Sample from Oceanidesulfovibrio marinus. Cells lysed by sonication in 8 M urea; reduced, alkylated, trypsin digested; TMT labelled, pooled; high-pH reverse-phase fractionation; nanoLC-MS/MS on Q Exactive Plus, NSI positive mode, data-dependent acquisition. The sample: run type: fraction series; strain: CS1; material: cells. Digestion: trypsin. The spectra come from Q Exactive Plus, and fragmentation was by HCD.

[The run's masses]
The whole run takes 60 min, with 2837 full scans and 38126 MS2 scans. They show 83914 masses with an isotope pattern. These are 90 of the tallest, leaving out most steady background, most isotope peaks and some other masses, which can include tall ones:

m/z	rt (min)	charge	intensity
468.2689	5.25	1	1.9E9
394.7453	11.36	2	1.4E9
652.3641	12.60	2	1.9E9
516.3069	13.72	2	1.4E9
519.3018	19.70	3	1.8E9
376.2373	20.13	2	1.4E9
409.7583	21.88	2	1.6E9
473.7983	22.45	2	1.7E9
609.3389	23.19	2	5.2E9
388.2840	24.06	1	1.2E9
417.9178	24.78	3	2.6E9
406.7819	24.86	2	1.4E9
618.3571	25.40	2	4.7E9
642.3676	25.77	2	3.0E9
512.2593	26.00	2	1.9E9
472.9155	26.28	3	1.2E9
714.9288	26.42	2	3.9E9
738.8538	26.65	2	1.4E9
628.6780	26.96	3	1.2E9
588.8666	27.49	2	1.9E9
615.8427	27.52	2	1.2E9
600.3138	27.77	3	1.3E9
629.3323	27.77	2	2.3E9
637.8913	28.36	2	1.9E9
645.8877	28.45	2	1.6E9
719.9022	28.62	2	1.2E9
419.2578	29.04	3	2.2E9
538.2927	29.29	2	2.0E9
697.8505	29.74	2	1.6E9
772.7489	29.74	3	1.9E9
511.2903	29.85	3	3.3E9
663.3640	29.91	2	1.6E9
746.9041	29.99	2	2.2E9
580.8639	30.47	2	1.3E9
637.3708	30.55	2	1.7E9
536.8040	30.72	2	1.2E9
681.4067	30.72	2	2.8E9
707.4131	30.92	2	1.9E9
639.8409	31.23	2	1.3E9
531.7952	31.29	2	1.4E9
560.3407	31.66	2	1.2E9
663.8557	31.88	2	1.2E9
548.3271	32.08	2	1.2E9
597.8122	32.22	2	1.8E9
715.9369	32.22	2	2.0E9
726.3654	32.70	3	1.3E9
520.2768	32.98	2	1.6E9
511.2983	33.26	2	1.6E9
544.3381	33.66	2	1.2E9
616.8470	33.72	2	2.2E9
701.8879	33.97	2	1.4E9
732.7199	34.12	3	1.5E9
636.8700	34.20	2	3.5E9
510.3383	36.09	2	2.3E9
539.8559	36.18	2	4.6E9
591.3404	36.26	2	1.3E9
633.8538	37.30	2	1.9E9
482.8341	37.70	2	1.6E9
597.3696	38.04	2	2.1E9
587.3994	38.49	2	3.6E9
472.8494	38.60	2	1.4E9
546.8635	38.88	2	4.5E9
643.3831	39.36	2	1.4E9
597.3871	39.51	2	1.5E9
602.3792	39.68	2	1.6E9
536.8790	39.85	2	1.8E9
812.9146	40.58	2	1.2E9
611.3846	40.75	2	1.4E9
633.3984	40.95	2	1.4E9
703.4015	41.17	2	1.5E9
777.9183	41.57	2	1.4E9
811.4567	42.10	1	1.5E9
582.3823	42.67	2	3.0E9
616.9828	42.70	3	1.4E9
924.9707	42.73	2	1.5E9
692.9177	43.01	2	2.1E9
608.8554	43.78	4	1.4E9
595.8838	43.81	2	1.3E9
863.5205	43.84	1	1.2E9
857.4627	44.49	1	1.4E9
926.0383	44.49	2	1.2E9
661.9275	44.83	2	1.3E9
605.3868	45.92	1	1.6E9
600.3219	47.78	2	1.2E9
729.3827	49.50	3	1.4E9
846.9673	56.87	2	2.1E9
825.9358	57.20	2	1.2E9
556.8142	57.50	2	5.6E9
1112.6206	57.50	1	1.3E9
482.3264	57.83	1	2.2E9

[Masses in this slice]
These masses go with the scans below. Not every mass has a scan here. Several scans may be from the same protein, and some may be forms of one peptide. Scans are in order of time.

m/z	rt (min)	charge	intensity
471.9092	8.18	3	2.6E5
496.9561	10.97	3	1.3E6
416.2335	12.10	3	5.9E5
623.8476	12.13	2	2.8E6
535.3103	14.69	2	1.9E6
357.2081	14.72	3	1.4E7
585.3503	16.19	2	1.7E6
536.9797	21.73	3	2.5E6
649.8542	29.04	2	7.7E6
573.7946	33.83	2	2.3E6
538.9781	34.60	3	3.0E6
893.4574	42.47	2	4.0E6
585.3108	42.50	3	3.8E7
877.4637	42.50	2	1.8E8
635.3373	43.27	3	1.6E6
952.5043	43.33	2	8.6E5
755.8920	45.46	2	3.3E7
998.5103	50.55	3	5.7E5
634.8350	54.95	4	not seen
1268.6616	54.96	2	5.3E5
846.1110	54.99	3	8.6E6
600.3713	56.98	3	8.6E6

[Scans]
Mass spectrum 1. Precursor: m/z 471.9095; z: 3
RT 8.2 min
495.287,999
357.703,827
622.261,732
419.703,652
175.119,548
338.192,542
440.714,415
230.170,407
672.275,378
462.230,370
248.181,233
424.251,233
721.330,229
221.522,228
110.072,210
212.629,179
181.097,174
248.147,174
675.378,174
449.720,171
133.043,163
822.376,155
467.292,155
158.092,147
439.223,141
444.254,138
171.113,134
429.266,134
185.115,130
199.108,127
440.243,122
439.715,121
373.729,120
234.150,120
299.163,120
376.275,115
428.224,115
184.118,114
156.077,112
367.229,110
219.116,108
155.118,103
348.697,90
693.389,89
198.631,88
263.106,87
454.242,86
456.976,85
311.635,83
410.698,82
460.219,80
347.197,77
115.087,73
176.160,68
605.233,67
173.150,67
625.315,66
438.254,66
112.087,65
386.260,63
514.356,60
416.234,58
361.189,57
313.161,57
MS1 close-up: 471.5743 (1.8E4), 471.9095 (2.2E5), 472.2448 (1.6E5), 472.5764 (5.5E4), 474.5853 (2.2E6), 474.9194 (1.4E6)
Ions assigned: 110.07 Imm-H | 112.09 Imm-R-NH3 | 133.04 Imm-C(cam) | 158.09 y1-NH3 | 171.11 int. PT-CO | 175.12 y1 | 181.10 int. PT-H2O | 184.12 b1^2 | 199.11 int. PT | 212.63 b2^2 | 230.17 cleaved tag | 248.15 b3^2 | 311.64 y5^2 | 338.19 b5-H2O^2 | 347.20 b5^2 | 367.23 b1 | 424.25 b2 | 460.22 y8^2 | 462.23 y4 | 467.29 a3 | 495.29 b3 | 605.23 y5-NH3 | 622.26 y5 | 675.38 b5-H2O | 693.39 b5 | 721.33 y6 | 822.38 y7
Proposed sequence: [TMT6plex]-HGAPTVC[Carbamidomethyl]GTER [0.99]

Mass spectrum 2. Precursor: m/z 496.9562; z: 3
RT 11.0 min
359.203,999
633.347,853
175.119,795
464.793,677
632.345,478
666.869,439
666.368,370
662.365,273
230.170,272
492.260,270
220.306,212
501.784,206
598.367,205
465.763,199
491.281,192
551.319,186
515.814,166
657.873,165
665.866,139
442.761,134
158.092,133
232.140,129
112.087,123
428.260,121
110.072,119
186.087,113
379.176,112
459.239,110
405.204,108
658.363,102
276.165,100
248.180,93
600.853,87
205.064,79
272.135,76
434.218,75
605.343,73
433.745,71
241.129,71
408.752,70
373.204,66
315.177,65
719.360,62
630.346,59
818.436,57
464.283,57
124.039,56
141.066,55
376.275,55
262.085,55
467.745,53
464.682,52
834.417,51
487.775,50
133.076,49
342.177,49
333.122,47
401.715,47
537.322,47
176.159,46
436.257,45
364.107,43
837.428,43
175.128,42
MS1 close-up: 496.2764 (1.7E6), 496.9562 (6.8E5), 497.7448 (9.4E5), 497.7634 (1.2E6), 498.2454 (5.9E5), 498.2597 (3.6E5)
Ions assigned: 112.09 Imm-R-NH3 | 158.09 y1-NH3 | 175.12 y1 | 230.17 cleaved tag | 272.14 y2-NH3 | 408.75 b3^2 | 428.26 b4-H2O^2 | 459.24 b2 | 491.28 p-NH3^3 | 501.78 b5^2 | 515.81 y7^2 | 551.32 b6^2 | 600.85 b7^2 | 657.87 b8^2
Proposed sequence: [TMT6plex]-NDK[TMT6plex]GEVVNR [0.99]

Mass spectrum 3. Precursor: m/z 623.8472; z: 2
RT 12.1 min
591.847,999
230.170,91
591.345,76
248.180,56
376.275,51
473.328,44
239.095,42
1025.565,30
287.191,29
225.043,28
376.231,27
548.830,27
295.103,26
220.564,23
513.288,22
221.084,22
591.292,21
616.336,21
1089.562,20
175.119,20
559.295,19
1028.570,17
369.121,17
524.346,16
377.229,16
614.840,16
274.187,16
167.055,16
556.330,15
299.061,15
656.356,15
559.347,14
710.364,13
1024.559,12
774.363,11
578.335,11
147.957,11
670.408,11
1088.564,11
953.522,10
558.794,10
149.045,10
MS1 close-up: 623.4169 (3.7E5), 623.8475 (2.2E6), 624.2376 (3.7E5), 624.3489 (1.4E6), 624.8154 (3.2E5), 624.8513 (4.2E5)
Ions assigned: 230.17 cleaved tag | 287.19 b1 | 376.28 y1 | 473.33 y2 | 513.29 b3 | 591.85 p-CH4SO^2 | 614.84 p-H2O^2 | 670.41 y4-CH4SO | 710.36 b5-CH4SO | 774.36 b5
Proposed sequence: [TMT6plex]-GPEM[Oxidation]NPK[TMT6plex] [0.90]

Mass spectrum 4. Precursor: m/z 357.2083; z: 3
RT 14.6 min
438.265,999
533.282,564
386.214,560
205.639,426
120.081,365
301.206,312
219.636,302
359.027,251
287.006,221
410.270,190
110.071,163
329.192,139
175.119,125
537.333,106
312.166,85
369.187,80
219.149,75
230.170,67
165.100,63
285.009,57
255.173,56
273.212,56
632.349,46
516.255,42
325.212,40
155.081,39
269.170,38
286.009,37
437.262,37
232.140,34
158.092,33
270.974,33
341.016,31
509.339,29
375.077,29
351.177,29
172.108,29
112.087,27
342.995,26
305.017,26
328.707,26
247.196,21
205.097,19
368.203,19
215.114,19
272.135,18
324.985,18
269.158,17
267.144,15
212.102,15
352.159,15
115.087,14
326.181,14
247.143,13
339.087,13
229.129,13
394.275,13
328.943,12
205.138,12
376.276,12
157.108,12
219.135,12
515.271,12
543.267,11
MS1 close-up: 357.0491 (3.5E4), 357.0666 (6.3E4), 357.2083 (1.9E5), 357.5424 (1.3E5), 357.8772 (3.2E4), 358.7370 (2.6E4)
Ions assigned: 110.07 Imm-H | 112.09 Imm-R-NH3 | 120.08 Imm-F | 155.08 int. GP | 157.11 y1-H2O | 158.09 y1-NH3 | 165.10 y3^2 | 175.12 y1 | 205.10 int. FG | 212.10 int. GPG | 215.11 y2-NH3 | 219.15 int. VF-CO | 219.64 b2^2 | 230.17 cleaved tag | 232.14 y2 | 247.14 int. VF | 267.14 y5^2 | 269.17 b3^2 | 273.21 a1 | 301.21 b1 | 312.17 y3-NH3 | 329.19 y3 | 368.20 y4-H2O | 369.19 y4-NH3 | 386.21 y4 | 410.27 a2 | 438.27 b2 | 509.34 a3 | 516.26 y5-NH3 | 533.28 y5 | 537.33 b3 | 632.35 y6
Proposed sequence: [TMT6plex]-AHVFGPGR [0.99]

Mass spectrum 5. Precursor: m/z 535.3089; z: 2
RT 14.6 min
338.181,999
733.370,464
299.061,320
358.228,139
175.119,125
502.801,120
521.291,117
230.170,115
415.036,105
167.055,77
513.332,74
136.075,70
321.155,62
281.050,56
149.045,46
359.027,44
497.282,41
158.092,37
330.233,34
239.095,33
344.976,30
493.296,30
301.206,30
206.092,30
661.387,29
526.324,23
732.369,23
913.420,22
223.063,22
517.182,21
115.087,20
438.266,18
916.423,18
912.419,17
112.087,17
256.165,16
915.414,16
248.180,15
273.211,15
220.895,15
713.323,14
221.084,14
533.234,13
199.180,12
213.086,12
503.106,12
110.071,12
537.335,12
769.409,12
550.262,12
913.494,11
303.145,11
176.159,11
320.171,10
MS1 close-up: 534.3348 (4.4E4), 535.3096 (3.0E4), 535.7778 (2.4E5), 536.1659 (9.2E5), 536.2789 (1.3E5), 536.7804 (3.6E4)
Ions assigned: 110.07 Imm-H | 112.09 Imm-R-NH3 | 158.09 y1-NH3 | 175.12 y1 | 230.17 cleaved tag | 273.21 a1 | 301.21 b1 | 438.27 b2 | 537.34 b3 | 769.41 y7
Proposed sequence: [TMT6plex]-AHVFGPGR [0.40]

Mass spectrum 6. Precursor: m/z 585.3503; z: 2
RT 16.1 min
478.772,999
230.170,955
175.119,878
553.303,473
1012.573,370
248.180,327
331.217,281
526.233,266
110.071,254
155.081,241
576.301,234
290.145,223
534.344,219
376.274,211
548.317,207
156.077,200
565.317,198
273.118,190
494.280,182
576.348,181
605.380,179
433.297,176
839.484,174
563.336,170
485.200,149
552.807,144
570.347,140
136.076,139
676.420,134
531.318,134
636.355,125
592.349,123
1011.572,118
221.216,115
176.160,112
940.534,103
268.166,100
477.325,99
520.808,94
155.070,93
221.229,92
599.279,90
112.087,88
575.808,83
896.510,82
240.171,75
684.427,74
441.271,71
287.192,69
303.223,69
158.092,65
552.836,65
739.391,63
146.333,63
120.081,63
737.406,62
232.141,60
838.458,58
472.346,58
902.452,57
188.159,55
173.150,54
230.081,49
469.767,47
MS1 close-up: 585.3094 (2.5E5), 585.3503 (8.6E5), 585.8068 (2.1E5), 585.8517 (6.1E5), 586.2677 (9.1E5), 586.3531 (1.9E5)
Ions assigned: 136.08 Imm-Y | 230.17 cleaved tag | 303.22 a1 | 331.22 b1 | 376.27 y1 | 433.30 y2 | 494.28 b2 | 534.34 y3 | 565.32 b3 | 576.35 p-H2O^2 | 605.38 y4 | 636.36 b4 | 676.42 y5 | 737.41 b5 | 839.48 y6
Proposed sequence: [TMT6plex]-TYAATGK[TMT6plex] [0.99]

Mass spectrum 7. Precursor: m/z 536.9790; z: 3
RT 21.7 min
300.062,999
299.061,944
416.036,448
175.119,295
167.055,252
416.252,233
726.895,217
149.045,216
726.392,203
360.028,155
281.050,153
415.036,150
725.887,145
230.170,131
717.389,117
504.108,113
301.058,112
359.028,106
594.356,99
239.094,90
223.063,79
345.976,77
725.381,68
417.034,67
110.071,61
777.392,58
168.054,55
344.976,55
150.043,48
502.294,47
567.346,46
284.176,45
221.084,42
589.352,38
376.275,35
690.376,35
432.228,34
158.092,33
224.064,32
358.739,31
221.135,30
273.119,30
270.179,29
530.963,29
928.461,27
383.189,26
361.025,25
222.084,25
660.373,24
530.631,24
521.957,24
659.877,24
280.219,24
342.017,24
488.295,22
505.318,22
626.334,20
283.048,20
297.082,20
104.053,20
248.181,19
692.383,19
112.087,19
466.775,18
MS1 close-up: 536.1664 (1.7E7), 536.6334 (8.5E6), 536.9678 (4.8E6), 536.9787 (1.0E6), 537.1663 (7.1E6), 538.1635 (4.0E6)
Ions assigned: 230.17 cleaved tag | 376.28 y1 | 432.23 b2 | 505.32 y2 | 589.35 y5^2
Proposed sequence: [TMT6plex]-SDK[TMT6plex]WEEK[TMT6plex] [0.90]

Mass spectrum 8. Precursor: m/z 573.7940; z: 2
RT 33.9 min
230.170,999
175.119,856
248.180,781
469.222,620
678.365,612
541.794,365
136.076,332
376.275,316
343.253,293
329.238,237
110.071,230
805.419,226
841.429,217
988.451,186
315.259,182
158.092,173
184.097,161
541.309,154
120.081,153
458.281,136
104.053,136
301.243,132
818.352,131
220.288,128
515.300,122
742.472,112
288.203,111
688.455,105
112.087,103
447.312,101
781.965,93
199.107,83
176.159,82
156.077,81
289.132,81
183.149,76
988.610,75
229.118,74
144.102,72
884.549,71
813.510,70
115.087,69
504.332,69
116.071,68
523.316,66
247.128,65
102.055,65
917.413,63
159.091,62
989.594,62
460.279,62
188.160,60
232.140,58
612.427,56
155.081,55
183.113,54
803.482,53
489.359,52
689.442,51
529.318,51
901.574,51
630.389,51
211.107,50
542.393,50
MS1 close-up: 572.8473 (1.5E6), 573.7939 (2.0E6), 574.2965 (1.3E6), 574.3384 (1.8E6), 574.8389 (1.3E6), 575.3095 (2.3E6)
Ions assigned: 104.05 Imm-M | 112.09 Imm-R-NH3 | 120.08 Imm-F | 136.08 Imm-Y | 158.09 y1-NH3 | 175.12 y1 | 230.17 cleaved tag | 289.13 y2-NH3 | 301.24 a1 | 329.24 b1 | 469.22 y3 | 678.37 b4 | 818.35 y6 | 841.43 b5
Proposed sequence: [TMT6plex]-VFSDYMR [0.90]

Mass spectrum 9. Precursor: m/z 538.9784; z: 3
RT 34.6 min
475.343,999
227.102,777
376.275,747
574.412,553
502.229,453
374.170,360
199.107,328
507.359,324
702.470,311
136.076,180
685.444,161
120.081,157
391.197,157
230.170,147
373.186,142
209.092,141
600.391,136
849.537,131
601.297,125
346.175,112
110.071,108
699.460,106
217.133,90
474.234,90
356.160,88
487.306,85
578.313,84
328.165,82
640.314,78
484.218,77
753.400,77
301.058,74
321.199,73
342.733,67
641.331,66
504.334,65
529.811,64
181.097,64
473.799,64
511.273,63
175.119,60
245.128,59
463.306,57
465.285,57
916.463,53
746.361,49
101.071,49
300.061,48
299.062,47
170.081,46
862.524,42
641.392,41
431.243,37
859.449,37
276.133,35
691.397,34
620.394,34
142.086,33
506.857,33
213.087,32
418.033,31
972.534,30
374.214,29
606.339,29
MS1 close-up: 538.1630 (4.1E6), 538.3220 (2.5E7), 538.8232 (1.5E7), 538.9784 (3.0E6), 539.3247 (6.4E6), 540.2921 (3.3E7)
Ions assigned: 101.07 Imm-Q | 110.07 Imm-H | 136.08 Imm-Y | 175.12 y1 | 230.17 cleaved tag | 374.21 y3 | 487.31 b3 | 511.27 y4 | 600.39 b4 | 640.31 y5 | 699.46 b5 | 753.40 y6 | 862.52 b6 | 916.46 y7
Proposed sequence: [TMT6plex]-SLGLVYIEHQAR [0.90]

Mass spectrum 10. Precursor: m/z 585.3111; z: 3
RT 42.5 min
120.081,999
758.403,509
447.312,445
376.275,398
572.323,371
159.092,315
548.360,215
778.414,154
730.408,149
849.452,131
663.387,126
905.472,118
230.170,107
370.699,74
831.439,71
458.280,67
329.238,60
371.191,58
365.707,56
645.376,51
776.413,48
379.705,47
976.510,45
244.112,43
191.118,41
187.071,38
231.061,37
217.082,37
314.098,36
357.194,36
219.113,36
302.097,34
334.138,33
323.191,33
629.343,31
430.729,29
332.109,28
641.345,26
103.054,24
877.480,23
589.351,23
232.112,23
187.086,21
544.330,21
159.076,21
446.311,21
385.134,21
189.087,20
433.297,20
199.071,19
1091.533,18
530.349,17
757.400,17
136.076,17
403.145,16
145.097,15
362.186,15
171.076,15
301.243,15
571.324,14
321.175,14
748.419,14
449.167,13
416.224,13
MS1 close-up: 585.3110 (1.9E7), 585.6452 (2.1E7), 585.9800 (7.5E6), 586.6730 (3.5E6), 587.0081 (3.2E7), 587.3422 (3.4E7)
Ions assigned: 120.08 Imm-F | 159.08 int. AD-CO | 159.09 Imm-W | 187.07 int. AD | 189.09 int. DT-CO | 191.12 int. FA-CO | 199.07 int. DT-H2O | 217.08 int. DT | 219.11 int. FA | 230.17 cleaved tag | 231.06 int. DD | 301.24 a1 | 302.10 int. ADD | 314.10 int. DDT-H2O | 323.19 y4-H2O^2 | 329.24 b1 | 332.11 int. DDT | 334.14 int. FAD | 376.28 y1 | 403.15 int. ADDT | 416.22 y6-H2O^2 | 447.31 y2 | 449.17 int. FADD | 458.28 b2 | 530.35 y3-H2O | 544.33 a3 | 548.36 y3 | 572.32 b3 | 645.38 y4-H2O | 663.39 y4 | 730.41 a4 | 758.40 b4 | 778.41 y5 | 831.44 y6-H2O | 849.45 y6 | 877.48 a5 | 905.47 b5 | 976.51 b6 | 1091.53 b7
Proposed sequence: [TMT6plex]-VENWFADDTAK[TMT6plex] [0.99]

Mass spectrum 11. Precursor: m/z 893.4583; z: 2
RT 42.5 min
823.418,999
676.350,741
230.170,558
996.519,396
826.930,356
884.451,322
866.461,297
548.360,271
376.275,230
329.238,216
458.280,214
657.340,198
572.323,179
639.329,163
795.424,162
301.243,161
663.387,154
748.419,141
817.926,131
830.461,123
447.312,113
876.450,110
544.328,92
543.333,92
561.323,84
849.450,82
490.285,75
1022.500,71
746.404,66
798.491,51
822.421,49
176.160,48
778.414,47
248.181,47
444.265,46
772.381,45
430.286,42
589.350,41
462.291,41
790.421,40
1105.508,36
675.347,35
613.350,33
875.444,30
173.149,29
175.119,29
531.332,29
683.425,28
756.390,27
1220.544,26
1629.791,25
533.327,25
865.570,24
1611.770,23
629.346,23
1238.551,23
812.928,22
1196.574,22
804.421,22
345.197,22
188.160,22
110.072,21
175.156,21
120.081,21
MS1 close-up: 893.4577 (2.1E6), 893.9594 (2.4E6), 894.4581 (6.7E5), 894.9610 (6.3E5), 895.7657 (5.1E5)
Compared with scan 10, this peptide measures about 31.99 Da heavier. Recurring here: that scan's b2, b3, y1, y2, y3, y4, y5 and y6.
Ions assigned: 120.08 Imm-F | 230.17 cleaved tag | 301.24 a1 | 329.24 b1 | 376.28 y1 | 430.29 a2 | 447.31 y2 | 458.28 b2 | 531.33 y3-NH3 | 544.33 a3 | 548.36 y3 | 572.32 b3 | 663.39 y4 | 772.38 b4-H2O | 778.41 y5 | 849.45 y6 | 884.45 p-H2O^2 | 996.52 y7 | 1105.51 b7-H2O | 1196.57 y8-H2O | 1220.54 b8-H2O | 1238.55 b8
Proposed sequence: [TMT6plex]-VENW[Dioxidation]FADDTAK[TMT6plex] [0.90]

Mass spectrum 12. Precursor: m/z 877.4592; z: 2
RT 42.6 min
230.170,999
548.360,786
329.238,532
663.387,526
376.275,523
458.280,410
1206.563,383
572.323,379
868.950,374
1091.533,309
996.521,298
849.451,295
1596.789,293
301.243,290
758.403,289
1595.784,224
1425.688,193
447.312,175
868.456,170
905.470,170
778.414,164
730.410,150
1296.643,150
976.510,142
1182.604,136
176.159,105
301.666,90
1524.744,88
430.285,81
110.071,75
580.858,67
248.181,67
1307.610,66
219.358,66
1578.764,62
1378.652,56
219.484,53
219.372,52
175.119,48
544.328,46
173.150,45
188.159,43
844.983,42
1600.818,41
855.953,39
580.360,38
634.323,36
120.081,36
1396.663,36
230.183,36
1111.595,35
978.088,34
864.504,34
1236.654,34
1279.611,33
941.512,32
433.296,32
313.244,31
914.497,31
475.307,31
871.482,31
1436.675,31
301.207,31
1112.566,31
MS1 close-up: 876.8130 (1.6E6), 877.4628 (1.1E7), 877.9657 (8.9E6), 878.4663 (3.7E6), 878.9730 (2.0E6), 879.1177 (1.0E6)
The same neutral mass as scan 10, in a different charge state and at about the same time. Recurring here: that scan's b6, b7, y1, y2, y3, y4, y5 and y6.
Ions assigned: 120.08 Imm-F | 230.17 cleaved tag | 301.24 a1 | 329.24 b1 | 376.28 y1 | 430.29 a2 | 447.31 y2 | 458.28 b2 | 544.33 a3 | 548.36 y3 | 572.32 b3 | 663.39 y4 | 730.41 a4 | 758.40 b4 | 778.41 y5 | 849.45 y6 | 868.46 p-H2O^2 | 868.95 p-NH3^2 | 905.47 b5 | 976.51 b6 | 996.52 y7 | 1091.53 b7 | 1182.60 y8 | 1206.56 b8 | 1279.61 y9-NH3 | 1296.64 y9 | 1307.61 b9 | 1378.65 b10 | 1425.69 y10
Proposed sequence: [TMT6plex]-VENWFADDTAK[TMT6plex] [0.99]

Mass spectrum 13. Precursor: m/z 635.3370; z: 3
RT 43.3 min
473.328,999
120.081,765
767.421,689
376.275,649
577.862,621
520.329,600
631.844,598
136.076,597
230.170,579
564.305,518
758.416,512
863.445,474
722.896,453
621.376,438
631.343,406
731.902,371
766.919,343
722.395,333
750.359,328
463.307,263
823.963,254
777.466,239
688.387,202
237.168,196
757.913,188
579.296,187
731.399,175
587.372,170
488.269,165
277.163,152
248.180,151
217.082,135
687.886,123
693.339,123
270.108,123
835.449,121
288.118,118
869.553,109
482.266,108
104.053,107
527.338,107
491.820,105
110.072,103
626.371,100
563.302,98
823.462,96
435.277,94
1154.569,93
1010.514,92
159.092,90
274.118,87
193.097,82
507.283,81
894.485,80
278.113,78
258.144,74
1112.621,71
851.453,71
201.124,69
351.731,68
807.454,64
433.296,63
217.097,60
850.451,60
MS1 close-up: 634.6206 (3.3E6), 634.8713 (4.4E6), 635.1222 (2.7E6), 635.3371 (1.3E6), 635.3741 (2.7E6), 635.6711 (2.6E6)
Ions assigned: 120.08 Imm-F | 136.08 Imm-Y | 230.17 cleaved tag | 237.17 y2^2 | 376.28 y1 | 473.33 y2 | 587.37 y3 | 693.34 b4 | 750.36 b5 | 807.45 y5 | 835.45 a6 | 863.45 b6 | 894.49 y6 | 1010.51 b7 | 1154.57 b9
Proposed sequence: [TMT6plex]-SFNDGLFSGYNPK[TMT6plex] [0.98]

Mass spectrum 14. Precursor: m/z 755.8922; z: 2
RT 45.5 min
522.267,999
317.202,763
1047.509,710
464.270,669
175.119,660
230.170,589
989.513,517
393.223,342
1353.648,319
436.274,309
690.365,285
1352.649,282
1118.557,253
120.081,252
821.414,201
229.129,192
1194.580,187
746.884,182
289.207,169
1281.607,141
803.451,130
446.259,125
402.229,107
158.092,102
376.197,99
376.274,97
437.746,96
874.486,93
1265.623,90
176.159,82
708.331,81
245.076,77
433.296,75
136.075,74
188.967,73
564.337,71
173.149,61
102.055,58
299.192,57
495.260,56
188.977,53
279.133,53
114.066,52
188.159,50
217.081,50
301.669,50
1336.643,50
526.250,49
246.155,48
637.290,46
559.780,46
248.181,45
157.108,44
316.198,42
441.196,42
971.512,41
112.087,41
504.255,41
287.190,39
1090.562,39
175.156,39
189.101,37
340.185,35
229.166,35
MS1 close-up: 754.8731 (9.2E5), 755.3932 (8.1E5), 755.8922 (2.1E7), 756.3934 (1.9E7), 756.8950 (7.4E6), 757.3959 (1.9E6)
Ions assigned: 102.06 Imm-E | 112.09 Imm-R-NH3 | 120.08 Imm-F | 157.11 y1-H2O | 158.09 y1-NH3 | 175.12 y1 | 217.08 int. DE-CO | 229.13 y2-NH3 | 230.17 cleaved tag | 245.08 int. DE | 246.16 y2 | 289.21 a1 | 317.20 b1 | 340.19 int. PEL | 376.20 y3-NH3 | 393.22 y3 | 436.27 a2 | 446.26 b2-H2O | 464.27 b2 | 504.26 y4-H2O | 522.27 y4 | 526.25 int. PELAD | 637.29 y5 | 690.37 b4 | 708.33 y6 | 746.88 p-H2O^2 | 803.45 b5 | 821.41 y7 | 874.49 b6 | 989.51 b7 | 1047.51 y9 | 1090.56 a8 | 1118.56 b8 | 1194.58 y10 | 1265.62 b9
Proposed sequence: [TMT6plex]-SFPELADEFAR [0.99]

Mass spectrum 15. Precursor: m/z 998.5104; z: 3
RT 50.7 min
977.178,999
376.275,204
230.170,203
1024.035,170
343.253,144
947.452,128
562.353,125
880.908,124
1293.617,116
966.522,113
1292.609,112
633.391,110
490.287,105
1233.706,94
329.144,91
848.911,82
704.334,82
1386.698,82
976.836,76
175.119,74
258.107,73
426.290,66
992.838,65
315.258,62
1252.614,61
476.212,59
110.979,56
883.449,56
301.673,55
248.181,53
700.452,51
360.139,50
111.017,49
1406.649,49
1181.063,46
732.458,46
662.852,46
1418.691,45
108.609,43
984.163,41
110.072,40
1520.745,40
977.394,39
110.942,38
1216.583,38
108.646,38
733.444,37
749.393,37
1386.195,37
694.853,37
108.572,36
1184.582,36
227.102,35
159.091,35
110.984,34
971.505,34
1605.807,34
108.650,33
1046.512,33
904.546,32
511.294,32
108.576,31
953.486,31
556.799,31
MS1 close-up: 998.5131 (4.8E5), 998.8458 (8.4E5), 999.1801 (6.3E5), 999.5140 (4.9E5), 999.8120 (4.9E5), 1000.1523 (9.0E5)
Ions assigned: 159.09 Imm-W | 230.17 cleaved tag | 315.26 a1 | 343.25 b1 | 376.28 y1 | 426.29 b2-CH4SO | 490.29 b2 | 562.35 y2 | 633.39 y3 | 694.85 b9^2 | 732.46 y4 | 880.91 b12^2 | 883.45 b6-CH4SO | 904.55 y6 | 947.45 b6 | 977.18 p-CH4SO^3 | 992.84 p-NH3^3 | 1024.04 y15^2 | 1046.51 b7 | 1181.06 b18^2 | 1216.58 b19^2 | 1233.71 y9 | 1252.61 y19^2 | 1605.81 y12
Proposed sequence: [TMT6plex]-LM[Oxidation]PNMDVWRPC[Carbamidomethyl]DTVETAVAWK[TMT6plex] [0.98]

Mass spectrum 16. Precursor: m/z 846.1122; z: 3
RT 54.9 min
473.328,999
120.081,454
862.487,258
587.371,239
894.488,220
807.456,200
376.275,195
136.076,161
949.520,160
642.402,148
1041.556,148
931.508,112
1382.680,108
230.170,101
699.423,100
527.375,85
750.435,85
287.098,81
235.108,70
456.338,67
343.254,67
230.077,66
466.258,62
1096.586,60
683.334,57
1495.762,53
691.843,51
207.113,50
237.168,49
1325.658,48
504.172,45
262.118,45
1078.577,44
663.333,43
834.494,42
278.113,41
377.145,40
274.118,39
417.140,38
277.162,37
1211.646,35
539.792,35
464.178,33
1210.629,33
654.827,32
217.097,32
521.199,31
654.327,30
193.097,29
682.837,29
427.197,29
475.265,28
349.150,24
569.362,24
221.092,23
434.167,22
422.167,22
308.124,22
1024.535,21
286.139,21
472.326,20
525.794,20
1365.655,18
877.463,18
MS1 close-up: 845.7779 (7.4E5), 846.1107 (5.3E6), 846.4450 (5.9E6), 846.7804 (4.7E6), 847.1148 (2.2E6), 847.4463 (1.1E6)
Compared with scan 13, this peptide measures about 632.33 Da heavier. The peaks in common include scan 13's y1, y2, y2^2, y3, y5 and y6. Shifted by that mass: scan 13's b4 to 1325.66 (b10 here), b5 to 1382.68 (b11 here), b6 to 1495.76 (b12 here).
Ions assigned: 120.08 Imm-F | 136.08 Imm-Y | 193.10 int. GY-CO | 207.11 int. SF-CO | 217.10 int. SF-H2O | 221.09 int. GY | 230.08 int. ND | 230.17 cleaved tag | 235.11 int. SF | 237.17 y2^2 | 262.12 int. FN | 278.11 int. YN | 286.14 int. DGL | 287.10 int. NDG | 308.12 int. GYS | 343.25 b1 | 349.15 int. SFN | 376.28 y1 | 377.15 int. FND | 422.17 int. SGYN | 434.17 int. FNDG | 456.34 b2 | 464.18 int. SFND | 473.33 y2 | 527.38 b3 | 569.36 y3-H2O | 587.37 y3 | 642.40 b4 | 699.42 b5 | 750.44 y4 | 807.46 y5 | 834.49 a6 | 862.49 b6 | 877.46 y6-NH3 | 894.49 y6 | 931.51 b7-H2O | 949.52 b7 | 1024.54 y7-NH3 | 1041.56 y7 | 1078.58 b8-H2O | 1096.59 b8 | 1210.63 b9 | 1325.66 b10 | 1365.66 b11-NH3 | 1382.68 b11 | 1495.76 b12
Proposed sequence: [TMT6plex]-LLADGYSFNDGLFSGYNPK[TMT6plex] [0.99]

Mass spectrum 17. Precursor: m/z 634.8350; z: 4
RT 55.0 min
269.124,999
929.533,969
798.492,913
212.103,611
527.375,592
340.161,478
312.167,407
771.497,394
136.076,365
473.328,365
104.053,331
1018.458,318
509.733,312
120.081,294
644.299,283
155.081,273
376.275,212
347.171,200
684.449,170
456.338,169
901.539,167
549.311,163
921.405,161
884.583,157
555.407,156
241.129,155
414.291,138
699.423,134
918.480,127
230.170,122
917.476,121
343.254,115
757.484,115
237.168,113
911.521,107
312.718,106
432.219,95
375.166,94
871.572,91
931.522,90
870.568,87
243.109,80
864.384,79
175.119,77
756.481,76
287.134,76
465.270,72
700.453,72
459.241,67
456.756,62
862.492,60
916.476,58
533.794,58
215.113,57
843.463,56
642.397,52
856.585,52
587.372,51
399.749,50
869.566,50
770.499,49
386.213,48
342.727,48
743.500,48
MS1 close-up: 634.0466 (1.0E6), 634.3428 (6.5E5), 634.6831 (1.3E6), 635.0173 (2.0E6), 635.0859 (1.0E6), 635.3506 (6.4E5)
The same neutral mass as scan 16, in a different charge state and at about the same time. Recurring here: scan 16's b3, b4, b5, b6, y1, y2, y2^2 and y3.
Ions assigned: 120.08 Imm-F | 136.08 Imm-Y | 230.17 cleaved tag | 237.17 y2^2 | 343.25 b1 | 375.17 int. YNP | 376.28 y1 | 456.34 b2 | 473.33 y2 | 527.38 b3 | 587.37 y3 | 642.40 b4 | 699.42 b5 | 862.49 b6
Proposed sequence: [TMT6plex]-LLADGYSFNDGLFSGYNPK[TMT6plex] [0.99]

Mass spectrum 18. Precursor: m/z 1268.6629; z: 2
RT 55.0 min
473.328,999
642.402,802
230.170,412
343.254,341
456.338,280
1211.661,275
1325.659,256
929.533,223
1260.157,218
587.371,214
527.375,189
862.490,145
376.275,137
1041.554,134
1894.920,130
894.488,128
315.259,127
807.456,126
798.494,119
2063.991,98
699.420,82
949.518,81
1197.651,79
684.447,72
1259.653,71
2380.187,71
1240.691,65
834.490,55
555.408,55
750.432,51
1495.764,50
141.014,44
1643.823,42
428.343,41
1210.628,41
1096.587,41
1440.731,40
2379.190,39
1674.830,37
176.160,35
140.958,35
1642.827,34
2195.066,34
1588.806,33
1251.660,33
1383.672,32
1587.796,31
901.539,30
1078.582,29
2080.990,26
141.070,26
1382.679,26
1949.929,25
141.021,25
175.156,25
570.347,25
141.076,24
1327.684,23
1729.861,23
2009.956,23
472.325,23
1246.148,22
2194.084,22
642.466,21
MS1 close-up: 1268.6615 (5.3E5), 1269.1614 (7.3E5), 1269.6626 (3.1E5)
Same neutral mass as scan 17, in a different charge state and at about the same time. The peaks in common include scan 17's b2, b3, b4, b5, b6, y1, y2 and y3.
Ions assigned: 230.17 cleaved tag | 315.26 a1 | 343.25 b1 | 376.28 y1 | 428.34 a2 | 456.34 b2 | 473.33 y2 | 527.38 b3 | 570.35 y3-NH3 | 587.37 y3 | 642.40 b4 | 699.42 b5 | 750.43 y4 | 807.46 y5 | 834.49 a6 | 862.49 b6 | 894.49 y6 | 949.52 b7 | 1041.55 y7 | 1078.58 b8-H2O | 1096.59 b8 | 1210.63 b9 | 1211.66 y9 | 1259.65 p-H2O^2 | 1260.16 p-NH3^2 | 1325.66 b10 | 1382.68 b11 | 1383.67 b11 isotope | 1440.73 y11 | 1495.76 b12 | 1587.80 y12 | 1588.81 y12 isotope | 1642.83 b13 | 1643.82 b13 isotope | 1674.83 y13 | 1729.86 b14 | 1894.92 y15 | 2009.96 y16 | 2063.99 b17 | 2080.99 y17
Proposed sequence: [TMT6plex]-LLADGYSFNDGLFSGYNPK[TMT6plex] [0.99]

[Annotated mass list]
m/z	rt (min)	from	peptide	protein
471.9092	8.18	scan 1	[TMT6plex]-HGAPTVC[Carbamidomethyl]GTER	tkt
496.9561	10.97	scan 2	[TMT6plex]-NDK[TMT6plex]GEVVNR	fdnG
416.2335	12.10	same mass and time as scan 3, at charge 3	[TMT6plex]-GPEM[Oxidation]NPK[TMT6plex]	fdnG
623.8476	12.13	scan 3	[TMT6plex]-GPEM[Oxidation]NPK[TMT6plex]	fdnG
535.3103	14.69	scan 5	[TMT6plex]-AHVFGPGR (only a guess)	fdnG, if the peptide is right
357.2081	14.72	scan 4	[TMT6plex]-AHVFGPGR	fdnG
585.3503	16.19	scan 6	[TMT6plex]-TYAATGK[TMT6plex]	fdnG
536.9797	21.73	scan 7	[TMT6plex]-SDK[TMT6plex]WEEK[TMT6plex]	fdnG
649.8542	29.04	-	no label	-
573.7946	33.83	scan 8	[TMT6plex]-VFSDYMR	tkt
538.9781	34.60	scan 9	[TMT6plex]-SLGLVYIEHQAR	fdnG
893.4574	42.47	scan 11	[TMT6plex]-VENW[Dioxidation]FADDTAK[TMT6plex]	tkt
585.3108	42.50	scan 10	[TMT6plex]-VENWFADDTAK[TMT6plex]	tkt
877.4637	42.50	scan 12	[TMT6plex]-VENWFADDTAK[TMT6plex]	tkt
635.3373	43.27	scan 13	[TMT6plex]-SFNDGLFSGYNPK[TMT6plex]	fdnG
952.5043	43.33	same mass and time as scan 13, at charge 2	[TMT6plex]-SFNDGLFSGYNPK[TMT6plex]	fdnG
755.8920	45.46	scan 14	[TMT6plex]-SFPELADEFAR	tkt
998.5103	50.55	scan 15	[TMT6plex]-LM[Oxidation]PNMDVWRPC[Carbamidomethyl]DTVETAVAWK[TMT6plex]	tkt
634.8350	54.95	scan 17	[TMT6plex]-LLADGYSFNDGLFSGYNPK[TMT6plex]	fdnG
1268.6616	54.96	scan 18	[TMT6plex]-LLADGYSFNDGLFSGYNPK[TMT6plex]	fdnG
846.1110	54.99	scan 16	[TMT6plex]-LLADGYSFNDGLFSGYNPK[TMT6plex]	fdnG
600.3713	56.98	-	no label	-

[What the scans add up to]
- Scans 1, 8, 10, 11, 12, 14 and 15: 5 peptides of Transketolase (tkt, A0ABX6NI42). These scans cover residues 196-206, 252-262, 320-330, 440-446 and 488-508 of its 670 residues.
- Scans 2, 3, 4, 6, 7, 9, 13, 16, 17 and 18: 8 peptides of Formate dehydrogenase-N subunit alpha (fdnG, A0A6P1ZH23). These scans cover residues 115-121, 146-154, 180-191, 307-325, 389-395, 590-596 and 823-830 of its 1004 residues. Scan 5 may belong here too.